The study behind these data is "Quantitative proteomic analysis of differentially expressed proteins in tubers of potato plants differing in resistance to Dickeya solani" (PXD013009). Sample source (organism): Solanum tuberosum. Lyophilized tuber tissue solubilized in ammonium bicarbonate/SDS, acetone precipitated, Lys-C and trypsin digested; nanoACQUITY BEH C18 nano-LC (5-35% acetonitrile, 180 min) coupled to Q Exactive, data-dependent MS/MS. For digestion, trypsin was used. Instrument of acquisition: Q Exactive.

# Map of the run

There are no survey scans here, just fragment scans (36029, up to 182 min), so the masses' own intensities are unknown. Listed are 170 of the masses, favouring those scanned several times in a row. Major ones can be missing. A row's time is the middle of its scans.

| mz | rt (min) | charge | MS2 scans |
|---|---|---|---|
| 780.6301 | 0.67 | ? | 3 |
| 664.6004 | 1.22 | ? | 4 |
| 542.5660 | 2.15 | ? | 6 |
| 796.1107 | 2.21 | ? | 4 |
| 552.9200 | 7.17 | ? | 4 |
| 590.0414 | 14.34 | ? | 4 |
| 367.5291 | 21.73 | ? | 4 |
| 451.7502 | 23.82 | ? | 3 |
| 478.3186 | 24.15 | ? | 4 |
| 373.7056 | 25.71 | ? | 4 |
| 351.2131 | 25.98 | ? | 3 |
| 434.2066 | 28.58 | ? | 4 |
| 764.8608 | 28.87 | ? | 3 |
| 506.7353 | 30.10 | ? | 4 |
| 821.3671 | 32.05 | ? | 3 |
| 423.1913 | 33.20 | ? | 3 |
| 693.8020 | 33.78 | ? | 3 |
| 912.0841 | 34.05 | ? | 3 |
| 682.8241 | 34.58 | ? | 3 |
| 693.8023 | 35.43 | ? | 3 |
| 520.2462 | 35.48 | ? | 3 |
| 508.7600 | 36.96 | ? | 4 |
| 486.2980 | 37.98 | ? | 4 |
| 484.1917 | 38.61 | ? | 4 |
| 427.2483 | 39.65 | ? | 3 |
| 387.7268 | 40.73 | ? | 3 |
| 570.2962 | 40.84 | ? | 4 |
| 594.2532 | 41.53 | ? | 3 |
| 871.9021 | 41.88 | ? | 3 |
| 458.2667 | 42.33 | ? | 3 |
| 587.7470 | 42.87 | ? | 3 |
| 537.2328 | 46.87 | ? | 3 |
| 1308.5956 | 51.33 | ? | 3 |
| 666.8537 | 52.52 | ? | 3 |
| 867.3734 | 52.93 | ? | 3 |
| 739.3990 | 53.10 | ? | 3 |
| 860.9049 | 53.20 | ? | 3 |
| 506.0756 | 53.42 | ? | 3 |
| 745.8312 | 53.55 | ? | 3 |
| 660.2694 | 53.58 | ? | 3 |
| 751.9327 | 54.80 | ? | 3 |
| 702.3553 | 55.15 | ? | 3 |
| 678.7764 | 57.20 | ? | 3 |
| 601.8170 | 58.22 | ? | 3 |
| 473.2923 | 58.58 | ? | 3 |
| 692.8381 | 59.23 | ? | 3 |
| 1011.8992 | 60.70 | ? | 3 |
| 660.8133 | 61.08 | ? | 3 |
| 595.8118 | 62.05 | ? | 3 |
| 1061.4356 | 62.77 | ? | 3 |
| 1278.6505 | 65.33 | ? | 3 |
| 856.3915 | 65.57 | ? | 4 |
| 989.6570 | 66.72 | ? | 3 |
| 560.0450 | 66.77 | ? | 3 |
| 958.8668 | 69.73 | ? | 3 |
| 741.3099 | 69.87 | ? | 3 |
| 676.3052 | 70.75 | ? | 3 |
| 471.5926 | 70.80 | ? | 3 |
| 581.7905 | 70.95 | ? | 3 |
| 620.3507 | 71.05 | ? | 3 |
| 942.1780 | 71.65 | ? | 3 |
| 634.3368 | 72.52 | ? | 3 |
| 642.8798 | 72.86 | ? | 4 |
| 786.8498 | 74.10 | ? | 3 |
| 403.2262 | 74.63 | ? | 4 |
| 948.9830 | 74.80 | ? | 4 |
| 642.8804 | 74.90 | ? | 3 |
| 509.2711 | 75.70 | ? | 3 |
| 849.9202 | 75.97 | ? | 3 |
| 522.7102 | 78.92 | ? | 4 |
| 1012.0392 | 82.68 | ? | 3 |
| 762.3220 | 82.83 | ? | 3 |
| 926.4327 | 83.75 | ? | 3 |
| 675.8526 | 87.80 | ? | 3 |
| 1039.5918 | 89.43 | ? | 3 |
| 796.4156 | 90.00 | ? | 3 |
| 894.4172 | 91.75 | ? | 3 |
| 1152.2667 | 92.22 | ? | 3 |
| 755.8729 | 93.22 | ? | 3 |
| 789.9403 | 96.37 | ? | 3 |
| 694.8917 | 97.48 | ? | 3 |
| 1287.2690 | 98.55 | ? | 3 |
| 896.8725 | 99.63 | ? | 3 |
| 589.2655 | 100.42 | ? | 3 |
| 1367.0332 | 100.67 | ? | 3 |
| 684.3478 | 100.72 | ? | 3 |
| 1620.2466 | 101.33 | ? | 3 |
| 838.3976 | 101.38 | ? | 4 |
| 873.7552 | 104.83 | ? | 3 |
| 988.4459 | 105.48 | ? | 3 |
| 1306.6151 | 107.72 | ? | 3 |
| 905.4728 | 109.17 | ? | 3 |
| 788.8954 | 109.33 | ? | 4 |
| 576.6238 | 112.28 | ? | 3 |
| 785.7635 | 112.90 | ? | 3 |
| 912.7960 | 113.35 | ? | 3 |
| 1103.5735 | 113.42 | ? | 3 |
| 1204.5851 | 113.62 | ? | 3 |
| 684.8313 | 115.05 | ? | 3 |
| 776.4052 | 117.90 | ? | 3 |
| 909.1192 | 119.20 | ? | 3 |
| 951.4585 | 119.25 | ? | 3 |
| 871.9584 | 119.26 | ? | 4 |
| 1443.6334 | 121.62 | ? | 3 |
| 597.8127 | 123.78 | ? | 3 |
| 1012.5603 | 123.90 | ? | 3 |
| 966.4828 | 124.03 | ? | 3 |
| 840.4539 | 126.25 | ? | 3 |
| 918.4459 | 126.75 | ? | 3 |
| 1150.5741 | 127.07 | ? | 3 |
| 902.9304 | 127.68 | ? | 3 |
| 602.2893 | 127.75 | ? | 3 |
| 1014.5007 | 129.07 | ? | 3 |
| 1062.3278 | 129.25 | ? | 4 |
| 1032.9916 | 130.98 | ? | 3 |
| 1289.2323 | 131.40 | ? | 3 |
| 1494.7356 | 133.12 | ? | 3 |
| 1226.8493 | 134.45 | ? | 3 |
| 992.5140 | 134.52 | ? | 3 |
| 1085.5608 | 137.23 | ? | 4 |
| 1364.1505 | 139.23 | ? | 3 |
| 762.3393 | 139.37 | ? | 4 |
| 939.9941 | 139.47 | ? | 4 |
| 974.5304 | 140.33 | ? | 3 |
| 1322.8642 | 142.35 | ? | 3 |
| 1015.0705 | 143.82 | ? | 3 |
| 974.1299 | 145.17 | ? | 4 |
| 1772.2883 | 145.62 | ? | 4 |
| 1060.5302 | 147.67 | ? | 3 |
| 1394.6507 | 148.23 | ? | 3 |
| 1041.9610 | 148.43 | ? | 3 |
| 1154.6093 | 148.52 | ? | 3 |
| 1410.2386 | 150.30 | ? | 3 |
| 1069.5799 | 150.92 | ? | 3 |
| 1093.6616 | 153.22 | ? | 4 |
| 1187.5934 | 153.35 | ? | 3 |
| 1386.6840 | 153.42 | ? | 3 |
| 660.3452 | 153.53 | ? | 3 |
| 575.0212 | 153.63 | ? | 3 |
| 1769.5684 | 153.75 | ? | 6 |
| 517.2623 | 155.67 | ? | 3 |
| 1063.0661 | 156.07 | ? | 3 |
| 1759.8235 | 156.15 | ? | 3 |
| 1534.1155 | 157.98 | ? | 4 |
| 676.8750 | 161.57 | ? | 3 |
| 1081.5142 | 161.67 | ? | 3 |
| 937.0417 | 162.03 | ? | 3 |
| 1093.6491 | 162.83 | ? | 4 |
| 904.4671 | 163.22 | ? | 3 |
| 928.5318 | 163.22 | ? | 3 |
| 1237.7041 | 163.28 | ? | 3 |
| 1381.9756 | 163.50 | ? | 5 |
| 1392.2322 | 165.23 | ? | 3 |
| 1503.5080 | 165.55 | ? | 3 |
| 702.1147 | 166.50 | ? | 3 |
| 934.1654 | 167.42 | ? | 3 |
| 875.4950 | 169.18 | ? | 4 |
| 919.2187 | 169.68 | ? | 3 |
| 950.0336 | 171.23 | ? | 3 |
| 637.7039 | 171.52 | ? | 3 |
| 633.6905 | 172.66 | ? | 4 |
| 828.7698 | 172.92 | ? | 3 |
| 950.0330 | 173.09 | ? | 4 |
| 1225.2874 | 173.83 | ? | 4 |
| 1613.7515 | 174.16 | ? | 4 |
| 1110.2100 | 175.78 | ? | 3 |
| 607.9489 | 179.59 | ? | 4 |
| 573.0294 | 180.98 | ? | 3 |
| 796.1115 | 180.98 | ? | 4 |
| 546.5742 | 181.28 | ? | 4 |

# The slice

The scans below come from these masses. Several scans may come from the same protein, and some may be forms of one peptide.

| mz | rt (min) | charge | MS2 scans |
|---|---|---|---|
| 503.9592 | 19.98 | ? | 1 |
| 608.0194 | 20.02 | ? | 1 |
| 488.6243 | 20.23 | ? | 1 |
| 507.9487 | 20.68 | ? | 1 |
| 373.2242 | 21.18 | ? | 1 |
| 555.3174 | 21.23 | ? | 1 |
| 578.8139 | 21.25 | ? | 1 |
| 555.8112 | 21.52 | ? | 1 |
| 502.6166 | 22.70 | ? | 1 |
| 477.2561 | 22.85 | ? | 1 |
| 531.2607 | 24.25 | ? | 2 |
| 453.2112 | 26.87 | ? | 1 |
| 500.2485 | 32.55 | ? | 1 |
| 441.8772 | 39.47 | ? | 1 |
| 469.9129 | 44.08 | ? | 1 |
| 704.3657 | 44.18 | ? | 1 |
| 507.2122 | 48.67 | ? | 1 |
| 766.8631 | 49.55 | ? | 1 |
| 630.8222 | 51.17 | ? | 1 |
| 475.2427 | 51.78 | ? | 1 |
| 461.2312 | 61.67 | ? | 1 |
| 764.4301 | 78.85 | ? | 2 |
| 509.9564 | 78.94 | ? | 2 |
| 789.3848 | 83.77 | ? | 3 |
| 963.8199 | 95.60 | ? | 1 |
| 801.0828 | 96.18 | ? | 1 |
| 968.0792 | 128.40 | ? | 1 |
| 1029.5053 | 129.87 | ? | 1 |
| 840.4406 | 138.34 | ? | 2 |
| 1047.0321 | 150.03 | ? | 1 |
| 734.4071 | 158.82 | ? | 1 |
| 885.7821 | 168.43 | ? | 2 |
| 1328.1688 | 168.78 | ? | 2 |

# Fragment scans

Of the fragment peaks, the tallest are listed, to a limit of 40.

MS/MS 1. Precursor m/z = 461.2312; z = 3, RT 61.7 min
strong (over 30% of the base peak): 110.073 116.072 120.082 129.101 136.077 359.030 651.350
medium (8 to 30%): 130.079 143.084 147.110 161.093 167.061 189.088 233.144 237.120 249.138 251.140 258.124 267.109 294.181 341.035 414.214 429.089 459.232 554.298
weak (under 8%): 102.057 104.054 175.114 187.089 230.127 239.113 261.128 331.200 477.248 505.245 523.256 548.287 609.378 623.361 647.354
Rank 1: STYIHEPPYFK
Reliability: 0.99
Other contenders: n/a
Peak labels: {"imm. H": 110.073, "imm. F": 120.082, "y1-H2O": 129.101, "imm. Y": 136.077, "y1": 147.110, "a2": 161.093, "b2": 189.088, "y2": 294.181, "int YIH": 414.214, "y7++": 459.232, "int IHEP": 477.248, "int PPYF": 505.245, "y4": 554.298, "y5": 651.350}

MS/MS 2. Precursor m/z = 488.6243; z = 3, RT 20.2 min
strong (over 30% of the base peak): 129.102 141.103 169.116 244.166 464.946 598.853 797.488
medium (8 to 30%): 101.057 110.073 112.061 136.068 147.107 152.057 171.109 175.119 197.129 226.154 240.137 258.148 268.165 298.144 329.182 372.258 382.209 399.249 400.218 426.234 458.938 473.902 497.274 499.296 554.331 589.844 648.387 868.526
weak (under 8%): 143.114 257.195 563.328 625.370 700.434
Rank 1: APVAEKAPAEKKPK
Reliability: 0.99
Other contenders: n/a
Peak labels: {"y1-H2O": 129.102, "a2": 141.103, "y2-H2O": 226.154, "y2": 244.166, "b3": 268.165, "int AEK": 329.182, "y3": 372.258, "y7++": 399.249, "int AEKA": 400.218, "int EKAP": 426.234, "y13+++": 464.946, "y10-H2O++": 554.331, "y10++": 563.328, "y11-H2O++": 589.844, "y11++": 598.853, "y12++": 648.387, "y6": 700.434, "y7": 797.488, "y8": 868.526}

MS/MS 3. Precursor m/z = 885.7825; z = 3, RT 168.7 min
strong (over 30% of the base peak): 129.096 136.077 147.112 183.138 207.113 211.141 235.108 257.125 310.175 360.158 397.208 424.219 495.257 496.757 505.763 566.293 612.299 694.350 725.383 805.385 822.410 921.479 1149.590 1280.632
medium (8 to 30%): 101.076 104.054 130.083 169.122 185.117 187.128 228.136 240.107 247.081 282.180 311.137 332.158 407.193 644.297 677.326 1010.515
Rank 1: AYPLADSQLTTTIMDLVQQAANYK
Reliability: 0.99
Other contenders: n/a
Peak labels: {"imm. M": 104.054, "imm. Y": 136.077, "y1": 147.112, "a2": 207.113, "int VQ": 228.136, "b2": 235.108, "int QQ": 257.125, "int PLA": 282.180, "y2": 310.175, "b3": 332.158, "int IMD": 360.158, "int PLAD": 397.208, "y3-NH3": 407.193, "y3": 424.219, "y4": 495.257, "y5": 566.293, "int PLADSQ": 612.299, "y6-NH3": 677.326, "y6": 694.350, "y7-NH3": 805.385, "y7": 822.410, "y8": 921.479, "y10": 1149.590, "y11": 1280.632}

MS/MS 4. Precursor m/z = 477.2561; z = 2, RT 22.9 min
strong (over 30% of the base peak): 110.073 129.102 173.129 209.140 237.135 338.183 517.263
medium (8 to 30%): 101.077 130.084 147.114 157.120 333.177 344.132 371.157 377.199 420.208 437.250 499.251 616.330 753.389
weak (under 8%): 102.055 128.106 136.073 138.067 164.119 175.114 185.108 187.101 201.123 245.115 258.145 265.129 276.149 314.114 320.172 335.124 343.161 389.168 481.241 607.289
Rank 1: TVHVPSGEK
Reliability: 0.99
Other contenders: n/a
Peak labels: {"imm. E": 102.055, "imm. H": 110.073, "y1-H2O": 129.102, "y1-NH3": 130.084, "y1": 147.114, "a2": 173.129, "b2": 201.123, "int VH-CO": 209.140, "int VH": 237.135, "y2-H2O": 258.145, "b3-H2O": 320.172, "y3": 333.177, "b3": 338.183, "int PSGE": 371.157, "y7++": 377.199, "y4": 420.208, "b4": 437.250, "y5-H2O": 499.251, "y5": 517.263, "y6": 616.330, "y7": 753.389}

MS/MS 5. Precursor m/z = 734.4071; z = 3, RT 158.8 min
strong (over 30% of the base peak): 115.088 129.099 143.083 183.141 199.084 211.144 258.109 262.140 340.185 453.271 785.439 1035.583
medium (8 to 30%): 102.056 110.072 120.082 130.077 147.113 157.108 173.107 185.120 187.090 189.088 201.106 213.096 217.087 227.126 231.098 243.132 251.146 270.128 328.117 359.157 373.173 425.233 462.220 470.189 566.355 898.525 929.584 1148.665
Rank 1: AADTEPLEILLHLPLLAEDK
Reliability: 0.99
Other contenders: n/a
Peak labels: {"imm. E": 102.056, "imm. H": 110.072, "a2": 115.088, "b2": 143.083, "y1": 147.113, "y3-H2O++": 187.090, "int PL": 211.144, "int TE": 231.098, "int LE": 243.132, "b3": 258.109, "y2": 262.140, "int EPL": 340.185, "b4": 359.157, "y3-H2O": 373.173, "int PLEI": 453.271, "y4": 462.220, "b5-H2O": 470.189, "int PLEIL": 566.355, "y7": 785.439, "y8": 898.525, "y9": 1035.583, "y10": 1148.665}

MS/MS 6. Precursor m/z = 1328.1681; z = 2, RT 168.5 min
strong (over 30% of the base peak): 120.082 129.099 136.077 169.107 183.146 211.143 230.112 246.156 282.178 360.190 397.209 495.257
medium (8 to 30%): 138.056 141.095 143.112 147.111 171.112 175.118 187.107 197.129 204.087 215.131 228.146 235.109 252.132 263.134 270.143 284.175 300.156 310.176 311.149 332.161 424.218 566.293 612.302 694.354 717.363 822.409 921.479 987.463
Same neutral mass as scan 3, at another charge and at about the same time. The peaks in common include that scan's y1, y2, y3, y4, y5, y6, y7 and y8.
Rank 1: AYPLADSQLTTTIMDLVQQAANYK
Reliability: 0.90
Other contenders: n/a
Peak labels: {"imm. Y": 136.077, "y1": 147.111, "b2": 235.109, "int LAD": 300.156, "y2": 310.176, "b3": 332.161, "int PLAD": 397.209, "y3": 424.218, "y4": 495.257, "y5": 566.293, "int PLADSQ": 612.302, "y6": 694.354, "y7": 822.409, "y8": 921.479}

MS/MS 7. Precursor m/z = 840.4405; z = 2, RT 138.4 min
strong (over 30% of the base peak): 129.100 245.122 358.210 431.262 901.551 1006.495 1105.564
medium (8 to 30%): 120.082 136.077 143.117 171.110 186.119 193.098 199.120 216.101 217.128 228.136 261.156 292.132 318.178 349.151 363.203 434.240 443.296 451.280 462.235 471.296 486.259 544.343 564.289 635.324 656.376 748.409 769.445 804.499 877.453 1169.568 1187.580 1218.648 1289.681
Rank 1: GIGYAIVEELANFGAR
Reliability: 0.99
Other contenders: n/a
Peak labels: {"imm. F": 120.082, "imm. Y": 136.077, "a2": 143.117, "b3": 228.136, "a5": 434.240, "b5": 462.235, "y5": 564.289, "y6": 635.324, "b7-H2O": 656.376, "y7": 748.409, "y8": 877.453, "y9": 1006.495, "y10": 1105.564, "y11": 1218.648, "y12": 1289.681}

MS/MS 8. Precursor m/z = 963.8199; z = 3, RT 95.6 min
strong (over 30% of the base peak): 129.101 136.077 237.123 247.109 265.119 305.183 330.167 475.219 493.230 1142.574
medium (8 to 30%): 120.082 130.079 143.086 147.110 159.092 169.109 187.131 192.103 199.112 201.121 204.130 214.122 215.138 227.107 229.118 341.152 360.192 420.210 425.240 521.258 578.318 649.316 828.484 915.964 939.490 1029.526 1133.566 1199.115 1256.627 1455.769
Rank 1: YTIDLPENISEIRPGQDVTVQTDTGK
Reliability: 0.90
Other contenders: n/a
Peak labels: {"y1-H2O": 129.101, "imm. Y": 136.077, "y1": 147.110, "int TI": 215.138, "int ID": 229.118, "a2": 237.123, "b2-H2O": 247.109, "b2": 265.119, "y3": 305.183, "int TID": 330.167, "b3-H2O": 360.192, "y4": 420.210, "b4-H2O": 475.219, "b4": 493.230, "y5": 521.258, "y6": 649.316, "y17++": 915.964, "y19++": 1029.526, "y21-H2O++": 1133.566, "y21++": 1142.574, "y22++": 1199.115, "y23++": 1256.627}

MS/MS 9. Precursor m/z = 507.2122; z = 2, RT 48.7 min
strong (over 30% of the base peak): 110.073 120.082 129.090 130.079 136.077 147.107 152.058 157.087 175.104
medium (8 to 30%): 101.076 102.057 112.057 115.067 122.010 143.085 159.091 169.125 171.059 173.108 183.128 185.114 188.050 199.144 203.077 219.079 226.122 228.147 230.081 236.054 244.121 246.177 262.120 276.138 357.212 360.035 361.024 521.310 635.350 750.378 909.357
Rank 1: NC[Methylthio]DNFQVK
Reliability: 0.99
Other contenders: n/a
Peak labels: {"imm. F": 120.082, "a2": 236.054, "y2": 246.177, "y3-NH3": 357.212, "y4": 521.310, "y5": 635.350, "y6": 750.378}

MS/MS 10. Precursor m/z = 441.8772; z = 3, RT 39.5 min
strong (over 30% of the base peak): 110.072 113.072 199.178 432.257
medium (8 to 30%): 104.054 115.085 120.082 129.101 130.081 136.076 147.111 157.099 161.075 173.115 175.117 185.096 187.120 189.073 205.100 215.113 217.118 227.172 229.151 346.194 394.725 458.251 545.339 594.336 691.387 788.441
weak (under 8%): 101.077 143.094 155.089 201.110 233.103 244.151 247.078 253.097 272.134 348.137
Rank 1: GMTMDPPGPHGVK
Reliability: 0.90
Other contenders: n/a
Peak labels: {"imm. M": 104.054, "imm. H": 110.072, "y1-H2O": 129.101, "y1": 147.111, "a2": 161.075, "y2-NH3": 229.151, "y7++": 346.194, "y8++": 394.725, "y6": 594.336, "y7": 691.387, "y8": 788.441}

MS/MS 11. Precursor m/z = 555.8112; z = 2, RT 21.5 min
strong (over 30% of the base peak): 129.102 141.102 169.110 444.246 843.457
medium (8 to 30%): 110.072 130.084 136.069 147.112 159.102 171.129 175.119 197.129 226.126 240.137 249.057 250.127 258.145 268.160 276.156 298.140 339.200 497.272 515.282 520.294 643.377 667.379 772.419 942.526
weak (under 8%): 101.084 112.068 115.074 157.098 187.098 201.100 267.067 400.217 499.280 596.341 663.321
Rank 1: APVAEKAPAEK
Reliability: 0.99
Other contenders: n/a
Peak labels: {"y1-H2O": 129.102, "a2": 141.102, "y1": 147.112, "int PV": 197.129, "y5++": 258.145, "y2": 276.156, "int PAE": 298.140, "b4": 339.200, "int AEKA": 400.217, "y4": 444.246, "y5-H2O": 497.272, "y5": 515.282, "y10++": 520.294, "b6": 596.341, "y6": 643.377, "b7": 667.379, "y7": 772.419, "y8": 843.457, "y9": 942.526}

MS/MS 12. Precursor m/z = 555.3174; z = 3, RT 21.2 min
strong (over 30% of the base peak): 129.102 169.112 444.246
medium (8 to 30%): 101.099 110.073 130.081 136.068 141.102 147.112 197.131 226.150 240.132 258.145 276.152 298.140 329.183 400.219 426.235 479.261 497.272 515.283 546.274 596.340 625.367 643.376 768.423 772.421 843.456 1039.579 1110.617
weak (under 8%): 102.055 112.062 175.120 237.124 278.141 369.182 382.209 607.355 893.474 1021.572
Compared with scan 11, the neutral mass is about 553.32 Da heavier. The peaks in common include scan 11's y1, y2, y4, y5, y5++, y6, y7 and y8.
Rank 1: KPAEKAPVAEKAPAEK
Reliability: 0.99
Other contenders: n/a
Peak labels: {"imm. E": 102.055, "y1-H2O": 129.102, "y1": 147.112, "int PV": 197.131, "int APA": 240.132, "y5++": 258.145, "y2": 276.152, "int PAE": 298.140, "y3-H2O": 329.183, "int AEKA": 400.219, "b4": 426.235, "y4": 444.246, "y5-H2O": 497.272, "y5": 515.283, "int PVAEKA": 596.340, "b6-H2O": 607.355, "b6": 625.367, "y6": 643.376, "y15++": 768.423, "y7": 772.421, "y8": 843.456, "b10": 1021.572, "y10": 1039.579, "y11": 1110.617}

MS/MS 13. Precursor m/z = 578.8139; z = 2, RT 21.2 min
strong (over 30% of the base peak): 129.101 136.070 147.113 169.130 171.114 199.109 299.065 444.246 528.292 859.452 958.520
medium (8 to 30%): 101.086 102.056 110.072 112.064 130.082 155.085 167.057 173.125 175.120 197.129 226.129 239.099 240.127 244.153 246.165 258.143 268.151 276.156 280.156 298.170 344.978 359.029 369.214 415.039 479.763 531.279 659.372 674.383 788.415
Rank 1: TPVAEKSPAEK
Reliability: 0.99
Other contenders: n/a
Peak labels: {"imm. E": 102.056, "y1-H2O": 129.101, "y1": 147.113, "a2": 171.114, "int PV": 197.129, "b2": 199.109, "y2-H2O": 258.143, "y2": 276.156, "b4": 369.214, "y4": 444.246, "y9++": 479.763, "y10++": 528.292, "y5": 531.279, "y6": 659.372, "y7": 788.415, "y8": 859.452, "y9": 958.520}

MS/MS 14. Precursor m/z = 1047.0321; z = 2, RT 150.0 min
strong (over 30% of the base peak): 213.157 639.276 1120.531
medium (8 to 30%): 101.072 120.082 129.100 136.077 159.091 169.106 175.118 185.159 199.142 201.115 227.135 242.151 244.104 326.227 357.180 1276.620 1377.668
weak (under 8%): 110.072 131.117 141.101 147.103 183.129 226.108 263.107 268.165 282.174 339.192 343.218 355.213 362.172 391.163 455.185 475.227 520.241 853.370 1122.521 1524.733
Rank 1: VLLQDFTGVPAVVDLAC[Methylthio]MR
Reliability: 0.90
Other contenders: n/a
Peak labels: {"imm. Q": 101.072, "imm. F": 120.082, "y1": 175.118, "int VV": 199.142, "b2": 213.157, "int LQ": 242.151, "int VPA": 268.165, "int QDF": 391.163, "y5": 639.276, "y7": 853.370, "y10": 1120.531, "y12": 1276.620, "y13": 1377.668, "y14": 1524.733}

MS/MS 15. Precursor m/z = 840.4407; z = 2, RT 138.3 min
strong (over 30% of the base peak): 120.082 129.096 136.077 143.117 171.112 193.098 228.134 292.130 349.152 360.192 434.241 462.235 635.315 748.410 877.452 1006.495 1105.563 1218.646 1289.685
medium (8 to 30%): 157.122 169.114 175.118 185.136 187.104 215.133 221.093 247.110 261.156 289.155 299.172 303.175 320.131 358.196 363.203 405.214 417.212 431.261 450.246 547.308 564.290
The same precursor as scan 7 and at about the same time. Recurring here: that scan's b5, y5, y7, y8, y9, y10, y11 and y12.
Rank 1: GIGYAIVEELANFGAR
Reliability: 0.99
Other contenders: n/a
Peak labels: {"imm. F": 120.082, "imm. Y": 136.077, "a2": 143.117, "b2": 171.112, "y1": 175.118, "int GY-CO": 193.098, "int GY": 221.093, "b3": 228.134, "int GYA": 292.130, "int LAN": 299.172, "y3": 303.175, "int IGYA": 405.214, "a5": 434.241, "y4": 450.246, "b5": 462.235, "y5": 564.290, "y7": 748.410, "y8": 877.452, "y9": 1006.495, "y10": 1105.563, "y11": 1218.646, "y12": 1289.685}

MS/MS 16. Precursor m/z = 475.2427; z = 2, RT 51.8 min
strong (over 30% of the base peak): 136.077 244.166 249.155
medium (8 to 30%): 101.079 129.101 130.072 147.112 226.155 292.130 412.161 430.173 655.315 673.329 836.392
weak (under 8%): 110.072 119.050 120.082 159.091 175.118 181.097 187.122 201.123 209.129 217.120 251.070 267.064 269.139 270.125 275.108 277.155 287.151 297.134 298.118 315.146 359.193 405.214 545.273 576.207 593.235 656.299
Rank 1: LYQWDPK
Reliability: 0.99
Other contenders: n/a
Peak labels: {"y1-H2O": 129.101, "imm. Y": 136.077, "y1": 147.112, "imm. W": 159.091, "y2-H2O": 226.155, "y2": 244.166, "b2": 277.155, "int QW-CO": 287.151, "int YQ": 292.130, "int QW": 315.146, "y3": 359.193, "b3": 405.214, "int QWD": 430.173, "y4": 545.273, "int YQWD": 593.235, "y5-H2O": 655.315, "y5-NH3": 656.299, "y5": 673.329, "y6": 836.392}

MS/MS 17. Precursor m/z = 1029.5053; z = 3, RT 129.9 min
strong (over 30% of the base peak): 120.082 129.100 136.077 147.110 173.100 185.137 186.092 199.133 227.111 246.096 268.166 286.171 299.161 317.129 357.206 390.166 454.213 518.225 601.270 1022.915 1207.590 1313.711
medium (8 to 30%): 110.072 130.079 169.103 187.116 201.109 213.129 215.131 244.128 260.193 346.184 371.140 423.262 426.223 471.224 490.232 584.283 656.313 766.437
Rank 1: ATIANMAPEYGATMGFFPVDHVTLEYLK
Reliability: 0.90
Other contenders: n/a
Peak labels: {"imm. H": 110.072, "imm. F": 120.082, "y1-H2O": 129.100, "imm. Y": 136.077, "y1": 147.110, "y2": 260.193, "b3-H2O": 268.166, "b3": 286.171, "b4": 357.206, "int PEY": 390.166, "y3": 423.262, "b6-H2O": 584.283, "b7-NH3": 656.313, "y6": 766.437, "y21++": 1207.590, "y11": 1313.711}

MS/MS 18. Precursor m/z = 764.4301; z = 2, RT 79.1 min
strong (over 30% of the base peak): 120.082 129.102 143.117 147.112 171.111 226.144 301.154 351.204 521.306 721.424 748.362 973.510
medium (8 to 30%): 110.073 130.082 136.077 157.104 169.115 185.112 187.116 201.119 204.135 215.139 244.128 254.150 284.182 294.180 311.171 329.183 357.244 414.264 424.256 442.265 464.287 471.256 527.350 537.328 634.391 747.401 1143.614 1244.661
Rank 1: GILTGLPKPGGGEFGK
Reliability: 0.99
Other contenders: n/a
Peak labels: {"imm. F": 120.082, "y1-H2O": 129.102, "a2": 143.117, "y1": 147.112, "b2": 171.111, "y2": 204.135, "int LT": 215.139, "y3": 351.204, "b5-H2O": 424.256, "b5": 442.265, "b7-H2O": 634.391, "y8": 748.362, "y10": 973.510, "y12": 1143.614, "y13": 1244.661}

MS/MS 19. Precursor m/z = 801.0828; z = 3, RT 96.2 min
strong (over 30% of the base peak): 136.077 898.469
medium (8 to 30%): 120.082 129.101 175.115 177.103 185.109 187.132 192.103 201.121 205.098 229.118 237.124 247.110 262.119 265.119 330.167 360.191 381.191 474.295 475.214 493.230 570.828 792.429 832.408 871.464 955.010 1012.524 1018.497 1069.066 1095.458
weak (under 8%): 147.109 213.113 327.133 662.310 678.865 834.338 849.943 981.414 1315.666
Rank 1: YTIDLPDNISEIRPGQDVTVR
Reliability: 0.99
Other contenders: n/a
Peak labels: {"imm. Y": 136.077, "int ID": 229.118, "a2": 237.124, "b2-H2O": 247.110, "b2": 265.119, "int PDN": 327.133, "int TID": 330.167, "b3-H2O": 360.191, "b4-H2O": 475.214, "b4": 493.230, "y10++": 570.828, "y12++": 678.865, "y14++": 792.429, "y15++": 849.943, "y8": 871.464, "y16++": 898.469, "y17++": 955.010, "y18++": 1012.524, "y19++": 1069.066}

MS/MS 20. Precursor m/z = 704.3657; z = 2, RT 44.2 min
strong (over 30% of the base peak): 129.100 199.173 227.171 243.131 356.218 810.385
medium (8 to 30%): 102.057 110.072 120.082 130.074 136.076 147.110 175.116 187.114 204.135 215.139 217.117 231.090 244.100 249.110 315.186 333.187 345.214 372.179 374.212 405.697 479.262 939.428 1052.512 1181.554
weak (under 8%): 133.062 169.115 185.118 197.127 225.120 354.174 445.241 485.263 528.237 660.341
Rank 1: ILELEPSHDQAR
Reliability: 0.99
Other contenders: n/a
Peak labels: {"imm. H": 110.072, "int LE-CO": 215.139, "int LE": 243.131, "b3": 356.218, "int ELE": 372.179, "y3": 374.212, "y7++": 405.697, "int LELE": 485.263, "y7": 810.385, "y8": 939.428, "y9": 1052.512, "y10": 1181.554}

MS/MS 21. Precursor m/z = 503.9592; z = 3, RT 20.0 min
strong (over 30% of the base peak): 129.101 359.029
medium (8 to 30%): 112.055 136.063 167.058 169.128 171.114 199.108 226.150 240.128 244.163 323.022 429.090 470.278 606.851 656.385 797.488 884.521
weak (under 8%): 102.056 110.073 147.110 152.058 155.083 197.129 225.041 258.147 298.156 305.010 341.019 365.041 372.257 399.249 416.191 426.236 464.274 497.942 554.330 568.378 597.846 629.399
Relative to scan 13, this peptide measures about 353.24 Da heavier. Shared peaks include that scan's b2 and y1. Shifted by that mass, divided by the ion's charge: that scan's y2 to 629.399 (y5 here), y4 to 797.488 (y7 here), y5 to 884.521 (y8 here), y9++ to 656.385 (y12++ here).
Rank 1: TPVAEKSPAEKKPK
Reliability: 0.99
Other contenders: n/a
Peak labels: {"imm. E": 102.056, "y1-H2O": 129.101, "y1": 147.110, "a2": 171.114, "b2": 199.108, "y2": 244.163, "y3": 372.257, "y7++": 399.249, "int PAEK": 426.236, "y13+++": 470.278, "int PAEKK": 554.330, "y11-H2O++": 597.846, "y11++": 606.851, "y5": 629.399, "y12++": 656.385, "y7": 797.488, "y8": 884.521}

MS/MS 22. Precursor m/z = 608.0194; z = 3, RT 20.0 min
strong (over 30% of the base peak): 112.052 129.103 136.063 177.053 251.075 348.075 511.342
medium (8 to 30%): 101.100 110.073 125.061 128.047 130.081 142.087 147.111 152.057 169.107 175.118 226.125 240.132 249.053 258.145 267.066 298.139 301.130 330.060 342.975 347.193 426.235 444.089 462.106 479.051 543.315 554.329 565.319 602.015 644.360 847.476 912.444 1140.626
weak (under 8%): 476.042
Rank 1: KPAEKKPAAEKTPVAEK
Reliability: 0.99
Other contenders: n/a
Peak labels: {"y1-H2O": 129.103, "y1": 147.111, "y2-H2O": 258.145, "y3": 347.193, "b4": 426.235, "y5": 543.315, "b5": 554.329, "y16+++": 565.319, "parent-H2O+++": 602.015, "y6": 644.360, "y16++": 847.476, "y11": 1140.626}

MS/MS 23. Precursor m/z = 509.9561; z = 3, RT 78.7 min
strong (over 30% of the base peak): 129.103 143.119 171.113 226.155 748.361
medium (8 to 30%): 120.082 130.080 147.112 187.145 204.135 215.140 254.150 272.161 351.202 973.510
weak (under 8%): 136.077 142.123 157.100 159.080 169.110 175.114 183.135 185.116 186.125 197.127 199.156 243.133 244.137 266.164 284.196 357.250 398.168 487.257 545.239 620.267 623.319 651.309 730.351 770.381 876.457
Same neutral mass as scan 18, in a different charge state and at about the same time. The peaks in common include that scan's b2, y1, y2, y3, y8 and y10.
Rank 1: GILTGLPKPGGGEFGK
Reliability: 0.99
Other contenders: n/a
Peak labels: {"imm. F": 120.082, "y1-H2O": 129.103, "a2": 143.119, "y1": 147.112, "b2": 171.113, "y2-H2O": 186.125, "int LT-CO": 187.145, "int LT-H2O": 197.127, "y2": 204.135, "int LT": 215.140, "int PK": 226.155, "int LTG-H2O": 254.150, "int LTG": 272.161, "b3": 284.196, "y3": 351.202, "int PGGGE": 398.168, "y10++": 487.257, "y7": 651.309, "y8-H2O": 730.351, "y8": 748.361, "y9": 876.457, "y10": 973.510}

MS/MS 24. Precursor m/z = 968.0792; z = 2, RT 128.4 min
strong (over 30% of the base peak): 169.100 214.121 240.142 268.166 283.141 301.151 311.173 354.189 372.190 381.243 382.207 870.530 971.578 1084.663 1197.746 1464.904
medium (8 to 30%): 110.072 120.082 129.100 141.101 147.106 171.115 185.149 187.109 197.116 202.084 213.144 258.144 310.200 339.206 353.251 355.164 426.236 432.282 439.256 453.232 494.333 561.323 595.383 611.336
Rank 1: VNSVAPAVILTPLVETAIK
Reliability: 0.99
Other contenders: n/a
Peak labels: {"b2": 214.121, "int SVA": 258.144, "int VAP": 268.166, "b3-H2O": 283.141, "b3": 301.151, "int VAPA": 339.206, "int NSVA": 372.190, "b4-H2O": 382.207, "y4": 432.282, "int PLVE": 439.256, "int PAVIL": 494.333, "y5": 561.323, "int PAVILT": 595.383, "y8": 870.530, "y9": 971.578, "y10": 1084.663, "y11": 1197.746, "y14": 1464.904}

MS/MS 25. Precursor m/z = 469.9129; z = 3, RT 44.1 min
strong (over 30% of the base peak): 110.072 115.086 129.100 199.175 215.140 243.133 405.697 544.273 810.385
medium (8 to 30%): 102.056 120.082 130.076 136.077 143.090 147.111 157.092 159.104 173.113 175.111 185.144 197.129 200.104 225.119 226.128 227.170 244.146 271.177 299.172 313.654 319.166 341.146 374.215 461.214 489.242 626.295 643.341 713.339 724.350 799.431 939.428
The same neutral mass as scan 20, in a different charge state and at about the same time. Recurring here: that scan's y3, y7, y7++ and y8.
Rank 1: ILELEPSHDQAR
Reliability: 0.99
Other contenders: n/a
Peak labels: {"imm. E": 102.056, "imm. H": 110.072, "y5++": 313.654, "y3": 374.215, "y7++": 405.697, "y8-H2O++": 461.214, "y4": 489.242, "y5": 626.295, "y6": 713.339, "y7": 810.385, "y8": 939.428}

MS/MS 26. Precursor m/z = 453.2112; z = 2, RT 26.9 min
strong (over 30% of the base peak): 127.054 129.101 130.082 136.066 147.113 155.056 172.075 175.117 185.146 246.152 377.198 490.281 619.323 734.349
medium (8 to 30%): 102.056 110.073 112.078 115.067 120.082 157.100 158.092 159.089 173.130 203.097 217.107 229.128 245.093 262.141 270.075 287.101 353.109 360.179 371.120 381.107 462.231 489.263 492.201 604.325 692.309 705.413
Rank 1: GNDEIMAR
Reliability: 0.99
Other contenders: n/a
Peak labels: {"imm. E": 102.056, "y1-NH3": 158.092, "b2": 172.075, "y1": 175.117, "y2-NH3": 229.128, "y2": 246.152, "b3-NH3": 270.075, "b3": 287.101, "y3": 377.198, "y4": 490.281, "y5": 619.323, "y6": 734.349}

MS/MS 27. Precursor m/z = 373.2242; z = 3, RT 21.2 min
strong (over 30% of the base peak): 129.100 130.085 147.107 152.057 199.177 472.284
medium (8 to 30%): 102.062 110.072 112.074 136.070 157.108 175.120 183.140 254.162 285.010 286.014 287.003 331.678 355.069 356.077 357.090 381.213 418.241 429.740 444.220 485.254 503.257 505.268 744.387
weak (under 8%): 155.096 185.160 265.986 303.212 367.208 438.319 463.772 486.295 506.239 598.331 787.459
Rank 1: RPHDRVPLK
Reliability: 0.99
Other contenders: n/a
Peak labels: {"imm. H": 110.072, "y1-NH3": 130.085, "b2": 254.162, "b5++": 331.678, "b6++": 381.213, "b7++": 429.740, "y8-H2O++": 472.284, "b6-NH3": 744.387}

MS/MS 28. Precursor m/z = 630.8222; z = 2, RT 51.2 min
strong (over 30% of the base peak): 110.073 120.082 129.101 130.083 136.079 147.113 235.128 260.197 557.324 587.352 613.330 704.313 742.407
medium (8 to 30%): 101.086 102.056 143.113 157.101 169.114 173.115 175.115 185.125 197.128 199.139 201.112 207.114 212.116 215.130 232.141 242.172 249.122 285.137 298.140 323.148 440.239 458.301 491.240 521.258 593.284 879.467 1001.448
Rank 1: FSFHGQPAELK
Reliability: 0.99
Other contenders: n/a
Peak labels: {"imm. E": 102.056, "imm. H": 110.073, "imm. F": 120.082, "y1-H2O": 129.101, "y1": 147.113, "a2": 207.114, "y2": 260.197, "int FH": 285.137, "int PAE": 298.140, "int HGQ": 323.148, "y8++": 440.239, "y5": 557.324, "b6": 704.313, "y7": 742.407, "y8": 879.467, "b9": 1001.448}

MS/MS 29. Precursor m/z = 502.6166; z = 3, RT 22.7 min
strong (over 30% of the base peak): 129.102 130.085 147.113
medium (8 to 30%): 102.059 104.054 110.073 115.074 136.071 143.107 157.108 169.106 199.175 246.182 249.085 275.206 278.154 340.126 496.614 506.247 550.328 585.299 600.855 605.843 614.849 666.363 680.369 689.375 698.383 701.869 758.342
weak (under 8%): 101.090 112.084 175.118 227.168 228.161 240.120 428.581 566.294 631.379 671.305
Rank 1: RPHDRVPLKEMK
Reliability: 0.90
Other contenders: n/a
Peak labels: {"imm. M": 104.054, "imm. H": 110.073, "y1-H2O": 129.102, "y1-NH3": 130.085, "y1": 147.113, "y2": 278.154, "parent-H2O+++": 496.614, "b4": 506.247, "b9++": 550.328, "b10-H2O++": 605.843, "b10++": 614.849, "y11-H2O++": 666.363, "b11++": 680.369}

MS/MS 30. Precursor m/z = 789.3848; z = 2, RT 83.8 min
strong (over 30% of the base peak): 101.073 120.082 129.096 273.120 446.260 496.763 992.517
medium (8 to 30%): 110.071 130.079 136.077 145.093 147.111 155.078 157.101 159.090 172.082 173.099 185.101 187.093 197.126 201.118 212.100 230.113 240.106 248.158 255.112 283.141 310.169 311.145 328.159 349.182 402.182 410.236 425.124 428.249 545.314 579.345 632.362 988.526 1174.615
Rank 1: GNTMWNELSVPTTK
Reliability: 0.99
Other contenders: n/a
Peak labels: {"y1": 147.111, "imm. W": 159.090, "y2": 248.158, "b3-H2O": 255.112, "b3": 273.120, "y4-H2O": 428.249, "y4": 446.260, "y6": 632.362, "y9": 988.526, "y10": 1174.615}

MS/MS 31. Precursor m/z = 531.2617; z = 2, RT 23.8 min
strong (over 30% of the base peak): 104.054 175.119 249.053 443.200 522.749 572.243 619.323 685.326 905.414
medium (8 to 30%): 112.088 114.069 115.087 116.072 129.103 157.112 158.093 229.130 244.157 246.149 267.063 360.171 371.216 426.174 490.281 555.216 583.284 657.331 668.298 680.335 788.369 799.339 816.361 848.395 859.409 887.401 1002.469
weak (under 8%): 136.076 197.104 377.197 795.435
Relative to scan 26, this peptide measures about 156.10 Da heavier. Recurring here: that scan's y1, y3, y4 and y5. Moved by the same mass: that scan's b3 to 443.200 (b4 here).
Rank 1: RGNDEIMAR
Reliability: 0.99
Other contenders: n/a
Peak labels: {"imm. M": 104.054, "imm. R-NH3": 112.088, "y1-NH3": 158.093, "y1": 175.119, "b2-NH3": 197.104, "y2-NH3": 229.130, "y3-NH3": 360.171, "y3": 377.197, "b4-NH3": 426.174, "b4": 443.200, "y4": 490.281, "parent-NH3++": 522.749, "b5-NH3": 555.216, "b5": 572.243, "y5": 619.323, "a6": 657.331, "b6-NH3": 668.298, "b6": 685.326, "a7": 788.369, "b7-NH3": 799.339, "b7": 816.361, "y7": 848.395, "a8": 859.409, "b8": 887.401, "y8": 905.414}

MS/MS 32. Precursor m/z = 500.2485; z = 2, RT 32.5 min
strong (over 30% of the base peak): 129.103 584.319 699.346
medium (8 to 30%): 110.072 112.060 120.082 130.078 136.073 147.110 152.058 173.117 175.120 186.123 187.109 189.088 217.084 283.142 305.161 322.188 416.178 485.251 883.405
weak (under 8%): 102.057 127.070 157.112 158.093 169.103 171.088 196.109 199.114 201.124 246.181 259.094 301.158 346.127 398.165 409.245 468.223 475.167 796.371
Rank 1: DGKDVYFR
Reliability: 0.99
Other contenders: n/a
Peak labels: {"imm. F": 120.082, "imm. Y": 136.073, "y1-NH3": 158.093, "y1": 175.120, "int GK": 186.123, "b3-H2O": 283.142, "y2-NH3": 305.161, "y2": 322.188, "b4-H2O": 398.165, "b4": 416.178, "y3-NH3": 468.223, "y3": 485.251, "y4": 584.319, "y5": 699.346}

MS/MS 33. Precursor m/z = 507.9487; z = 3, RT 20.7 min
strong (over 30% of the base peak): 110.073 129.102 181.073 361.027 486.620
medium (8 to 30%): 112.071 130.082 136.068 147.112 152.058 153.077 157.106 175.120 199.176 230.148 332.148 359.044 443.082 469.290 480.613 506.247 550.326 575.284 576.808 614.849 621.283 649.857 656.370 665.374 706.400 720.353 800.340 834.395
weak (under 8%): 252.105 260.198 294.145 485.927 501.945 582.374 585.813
Compared with scan 29, the neutral mass is about 16.00 Da heavier. Shared peaks include that scan's b4, b9++, b10++ and y1. Moved by the same mass: that scan's y2 to 294.145.
Rank 1: RPHDRVPLKEM[Oxidation]K
Reliability: 0.90
Other contenders: n/a
Peak labels: {"imm. H": 110.073, "y1-H2O": 129.102, "y1": 147.112, "y2-CH4SO": 230.148, "y2": 294.145, "parent-H2O+++": 501.945, "b4": 506.247, "b9++": 550.326, "b10++": 614.849}

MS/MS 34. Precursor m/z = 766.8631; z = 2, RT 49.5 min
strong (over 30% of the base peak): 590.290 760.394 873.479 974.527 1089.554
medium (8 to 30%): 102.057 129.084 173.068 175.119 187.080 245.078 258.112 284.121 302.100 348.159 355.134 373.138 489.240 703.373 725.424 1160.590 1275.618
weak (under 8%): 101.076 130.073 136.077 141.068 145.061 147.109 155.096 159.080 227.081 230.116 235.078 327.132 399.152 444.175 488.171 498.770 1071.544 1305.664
Rank 1: AGEDADTLGLTGQER
Reliability: 0.99
Other contenders: n/a
Peak labels: {"imm. E": 102.057, "y1": 175.119, "a3": 230.116, "int ED": 245.078, "b3": 258.112, "int GED": 302.100, "b4": 373.138, "b5": 444.175, "y4": 489.240, "y5": 590.290, "y6": 703.373, "y7": 760.394, "y8": 873.479, "y9": 974.527, "y10-H2O": 1071.544, "y10": 1089.554, "y11": 1160.590, "y12": 1275.618}

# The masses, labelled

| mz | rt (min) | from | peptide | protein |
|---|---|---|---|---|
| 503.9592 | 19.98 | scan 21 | TPVAEKSPAEKKPK | Histone H2B (M1C576) |
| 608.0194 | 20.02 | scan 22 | KPAEKKPAAEKTPVAEK | Histone H2B (M1C576) |
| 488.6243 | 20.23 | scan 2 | APVAEKAPAEKKPK | a variant or close relative of Histone H2B (M1C576) |
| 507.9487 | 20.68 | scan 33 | RPHDRVPLKEM[Oxidation]K | Aconitate hydratase (A0ABQ7UDQ5) |
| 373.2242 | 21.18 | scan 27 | RPHDRVPLK | Aconitate hydratase (A0ABQ7UDQ5) |
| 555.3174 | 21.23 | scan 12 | KPAEKAPVAEKAPAEK | a variant or close relative of Histone H2B (M1C576) |
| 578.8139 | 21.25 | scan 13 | TPVAEKSPAEK | Histone H2B (M1C576) |
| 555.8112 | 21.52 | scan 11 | APVAEKAPAEK | a variant or close relative of Histone H2B (M1C576) |
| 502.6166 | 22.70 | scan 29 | RPHDRVPLKEMK | Aconitate hydratase (A0ABQ7UDQ5) |
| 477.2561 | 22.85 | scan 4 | TVHVPSGEK | a variant or close relative of Aconitate hydratase (A0ABQ7UDQ5) |
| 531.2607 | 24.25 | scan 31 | RGNDEIMAR | Aconitate hydratase (A0ABQ7UDQ5) |
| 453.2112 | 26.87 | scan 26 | GNDEIMAR | Aconitate hydratase (A0ABQ7UDQ5) |
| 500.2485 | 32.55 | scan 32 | DGKDVYFR | Aconitate hydratase (A0ABQ7UDQ5) |
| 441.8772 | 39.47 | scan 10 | GMTMDPPGPHGVK | Aconitate hydratase (A0ABQ7UDQ5) |
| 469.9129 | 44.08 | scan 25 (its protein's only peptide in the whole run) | ILELEPSHDQAR | Tetratricopeptide repeat protein (M1ASC5) (rests on one peptide) |
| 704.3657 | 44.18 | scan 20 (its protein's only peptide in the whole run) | ILELEPSHDQAR | Tetratricopeptide repeat protein (M1ASC5) (rests on one peptide) |
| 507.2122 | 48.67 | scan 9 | NC[Methylthio]DNFQVK | Aconitate hydratase (A0ABQ7UDQ5) |
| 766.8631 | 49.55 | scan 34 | AGEDADTLGLTGQER | Aconitate hydratase (A0ABQ7UDQ5) |
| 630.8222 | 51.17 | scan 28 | FSFHGQPAELK | Aconitate hydratase (A0ABQ7UDQ5) |
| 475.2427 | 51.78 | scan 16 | LYQWDPK | Aconitate hydratase (A0ABQ7UDQ5) |
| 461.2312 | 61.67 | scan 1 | STYIHEPPYFK | Aconitate hydratase (A0ABQ7UDQ5) |
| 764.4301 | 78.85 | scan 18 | GILTGLPKPGGGEFGK | Aconitate hydratase (A0ABQ7UDQ5) |
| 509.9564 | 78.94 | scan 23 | GILTGLPKPGGGEFGK | Aconitate hydratase (A0ABQ7UDQ5) |
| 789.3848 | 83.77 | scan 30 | GNTMWNELSVPTTK | Aconitate hydratase (A0ABQ7UDQ5) |
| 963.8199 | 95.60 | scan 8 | YTIDLPENISEIRPGQDVTVQTDTGK | Aconitate hydratase (A0ABQ7UDQ5) |
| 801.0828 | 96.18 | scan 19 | YTIDLPDNISEIRPGQDVTVR | a variant or close relative of Aconitate hydratase (A0ABQ7UDQ5) |
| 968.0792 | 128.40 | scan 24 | VNSVAPAVILTPLVETAIK | TRI |
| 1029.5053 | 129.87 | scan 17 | ATIANMAPEYGATMGFFPVDHVTLEYLK | Aconitate hydratase (A0ABQ7UDQ5) |
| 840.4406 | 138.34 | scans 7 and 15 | GIGYAIVEELANFGAR | TRI |
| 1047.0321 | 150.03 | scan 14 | VLLQDFTGVPAVVDLAC[Methylthio]MR | Aconitate hydratase (A0ABQ7UDQ5) |
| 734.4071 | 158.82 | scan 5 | AADTEPLEILLHLPLLAEDK | Rab-GAP TBC domain-containing protein (A0ABQ7TYP3) |
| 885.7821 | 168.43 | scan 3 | AYPLADSQLTTTIMDLVQQAANYK | Rab-GAP TBC domain-containing protein (A0ABQ7TYP3) |
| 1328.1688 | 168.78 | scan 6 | AYPLADSQLTTTIMDLVQQAANYK | Rab-GAP TBC domain-containing protein (A0ABQ7TYP3) |

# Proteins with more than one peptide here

- Scans 1, 4, 8, 9, 10, 14, 16, 17, 18, 19, 23, 26, 27, 28, 29, 30, 31, 32, 33 and 34: 18 peptides of Aconitate hydratase (KY290_032802, A0ABQ7UDQ5) or of its close relatives.
- Scans 2, 11, 12, 13, 21 and 22: 6 peptides of Histone H2B (LOC102602475, M1C576) or of its close relatives.
- Scans 3, 5 and 6: 2 peptides of Rab-GAP TBC domain-containing protein (KY290_038546, A0ABQ7TYP3). These scans cover residues 494-517 and 541-560 of its 612 residues.
- Scans 7, 15 and 24: 2 peptides of Tropinone reductase I (TRI, Q9AR59). These scans cover residues 23-38 and 187-205 of its 264 residues.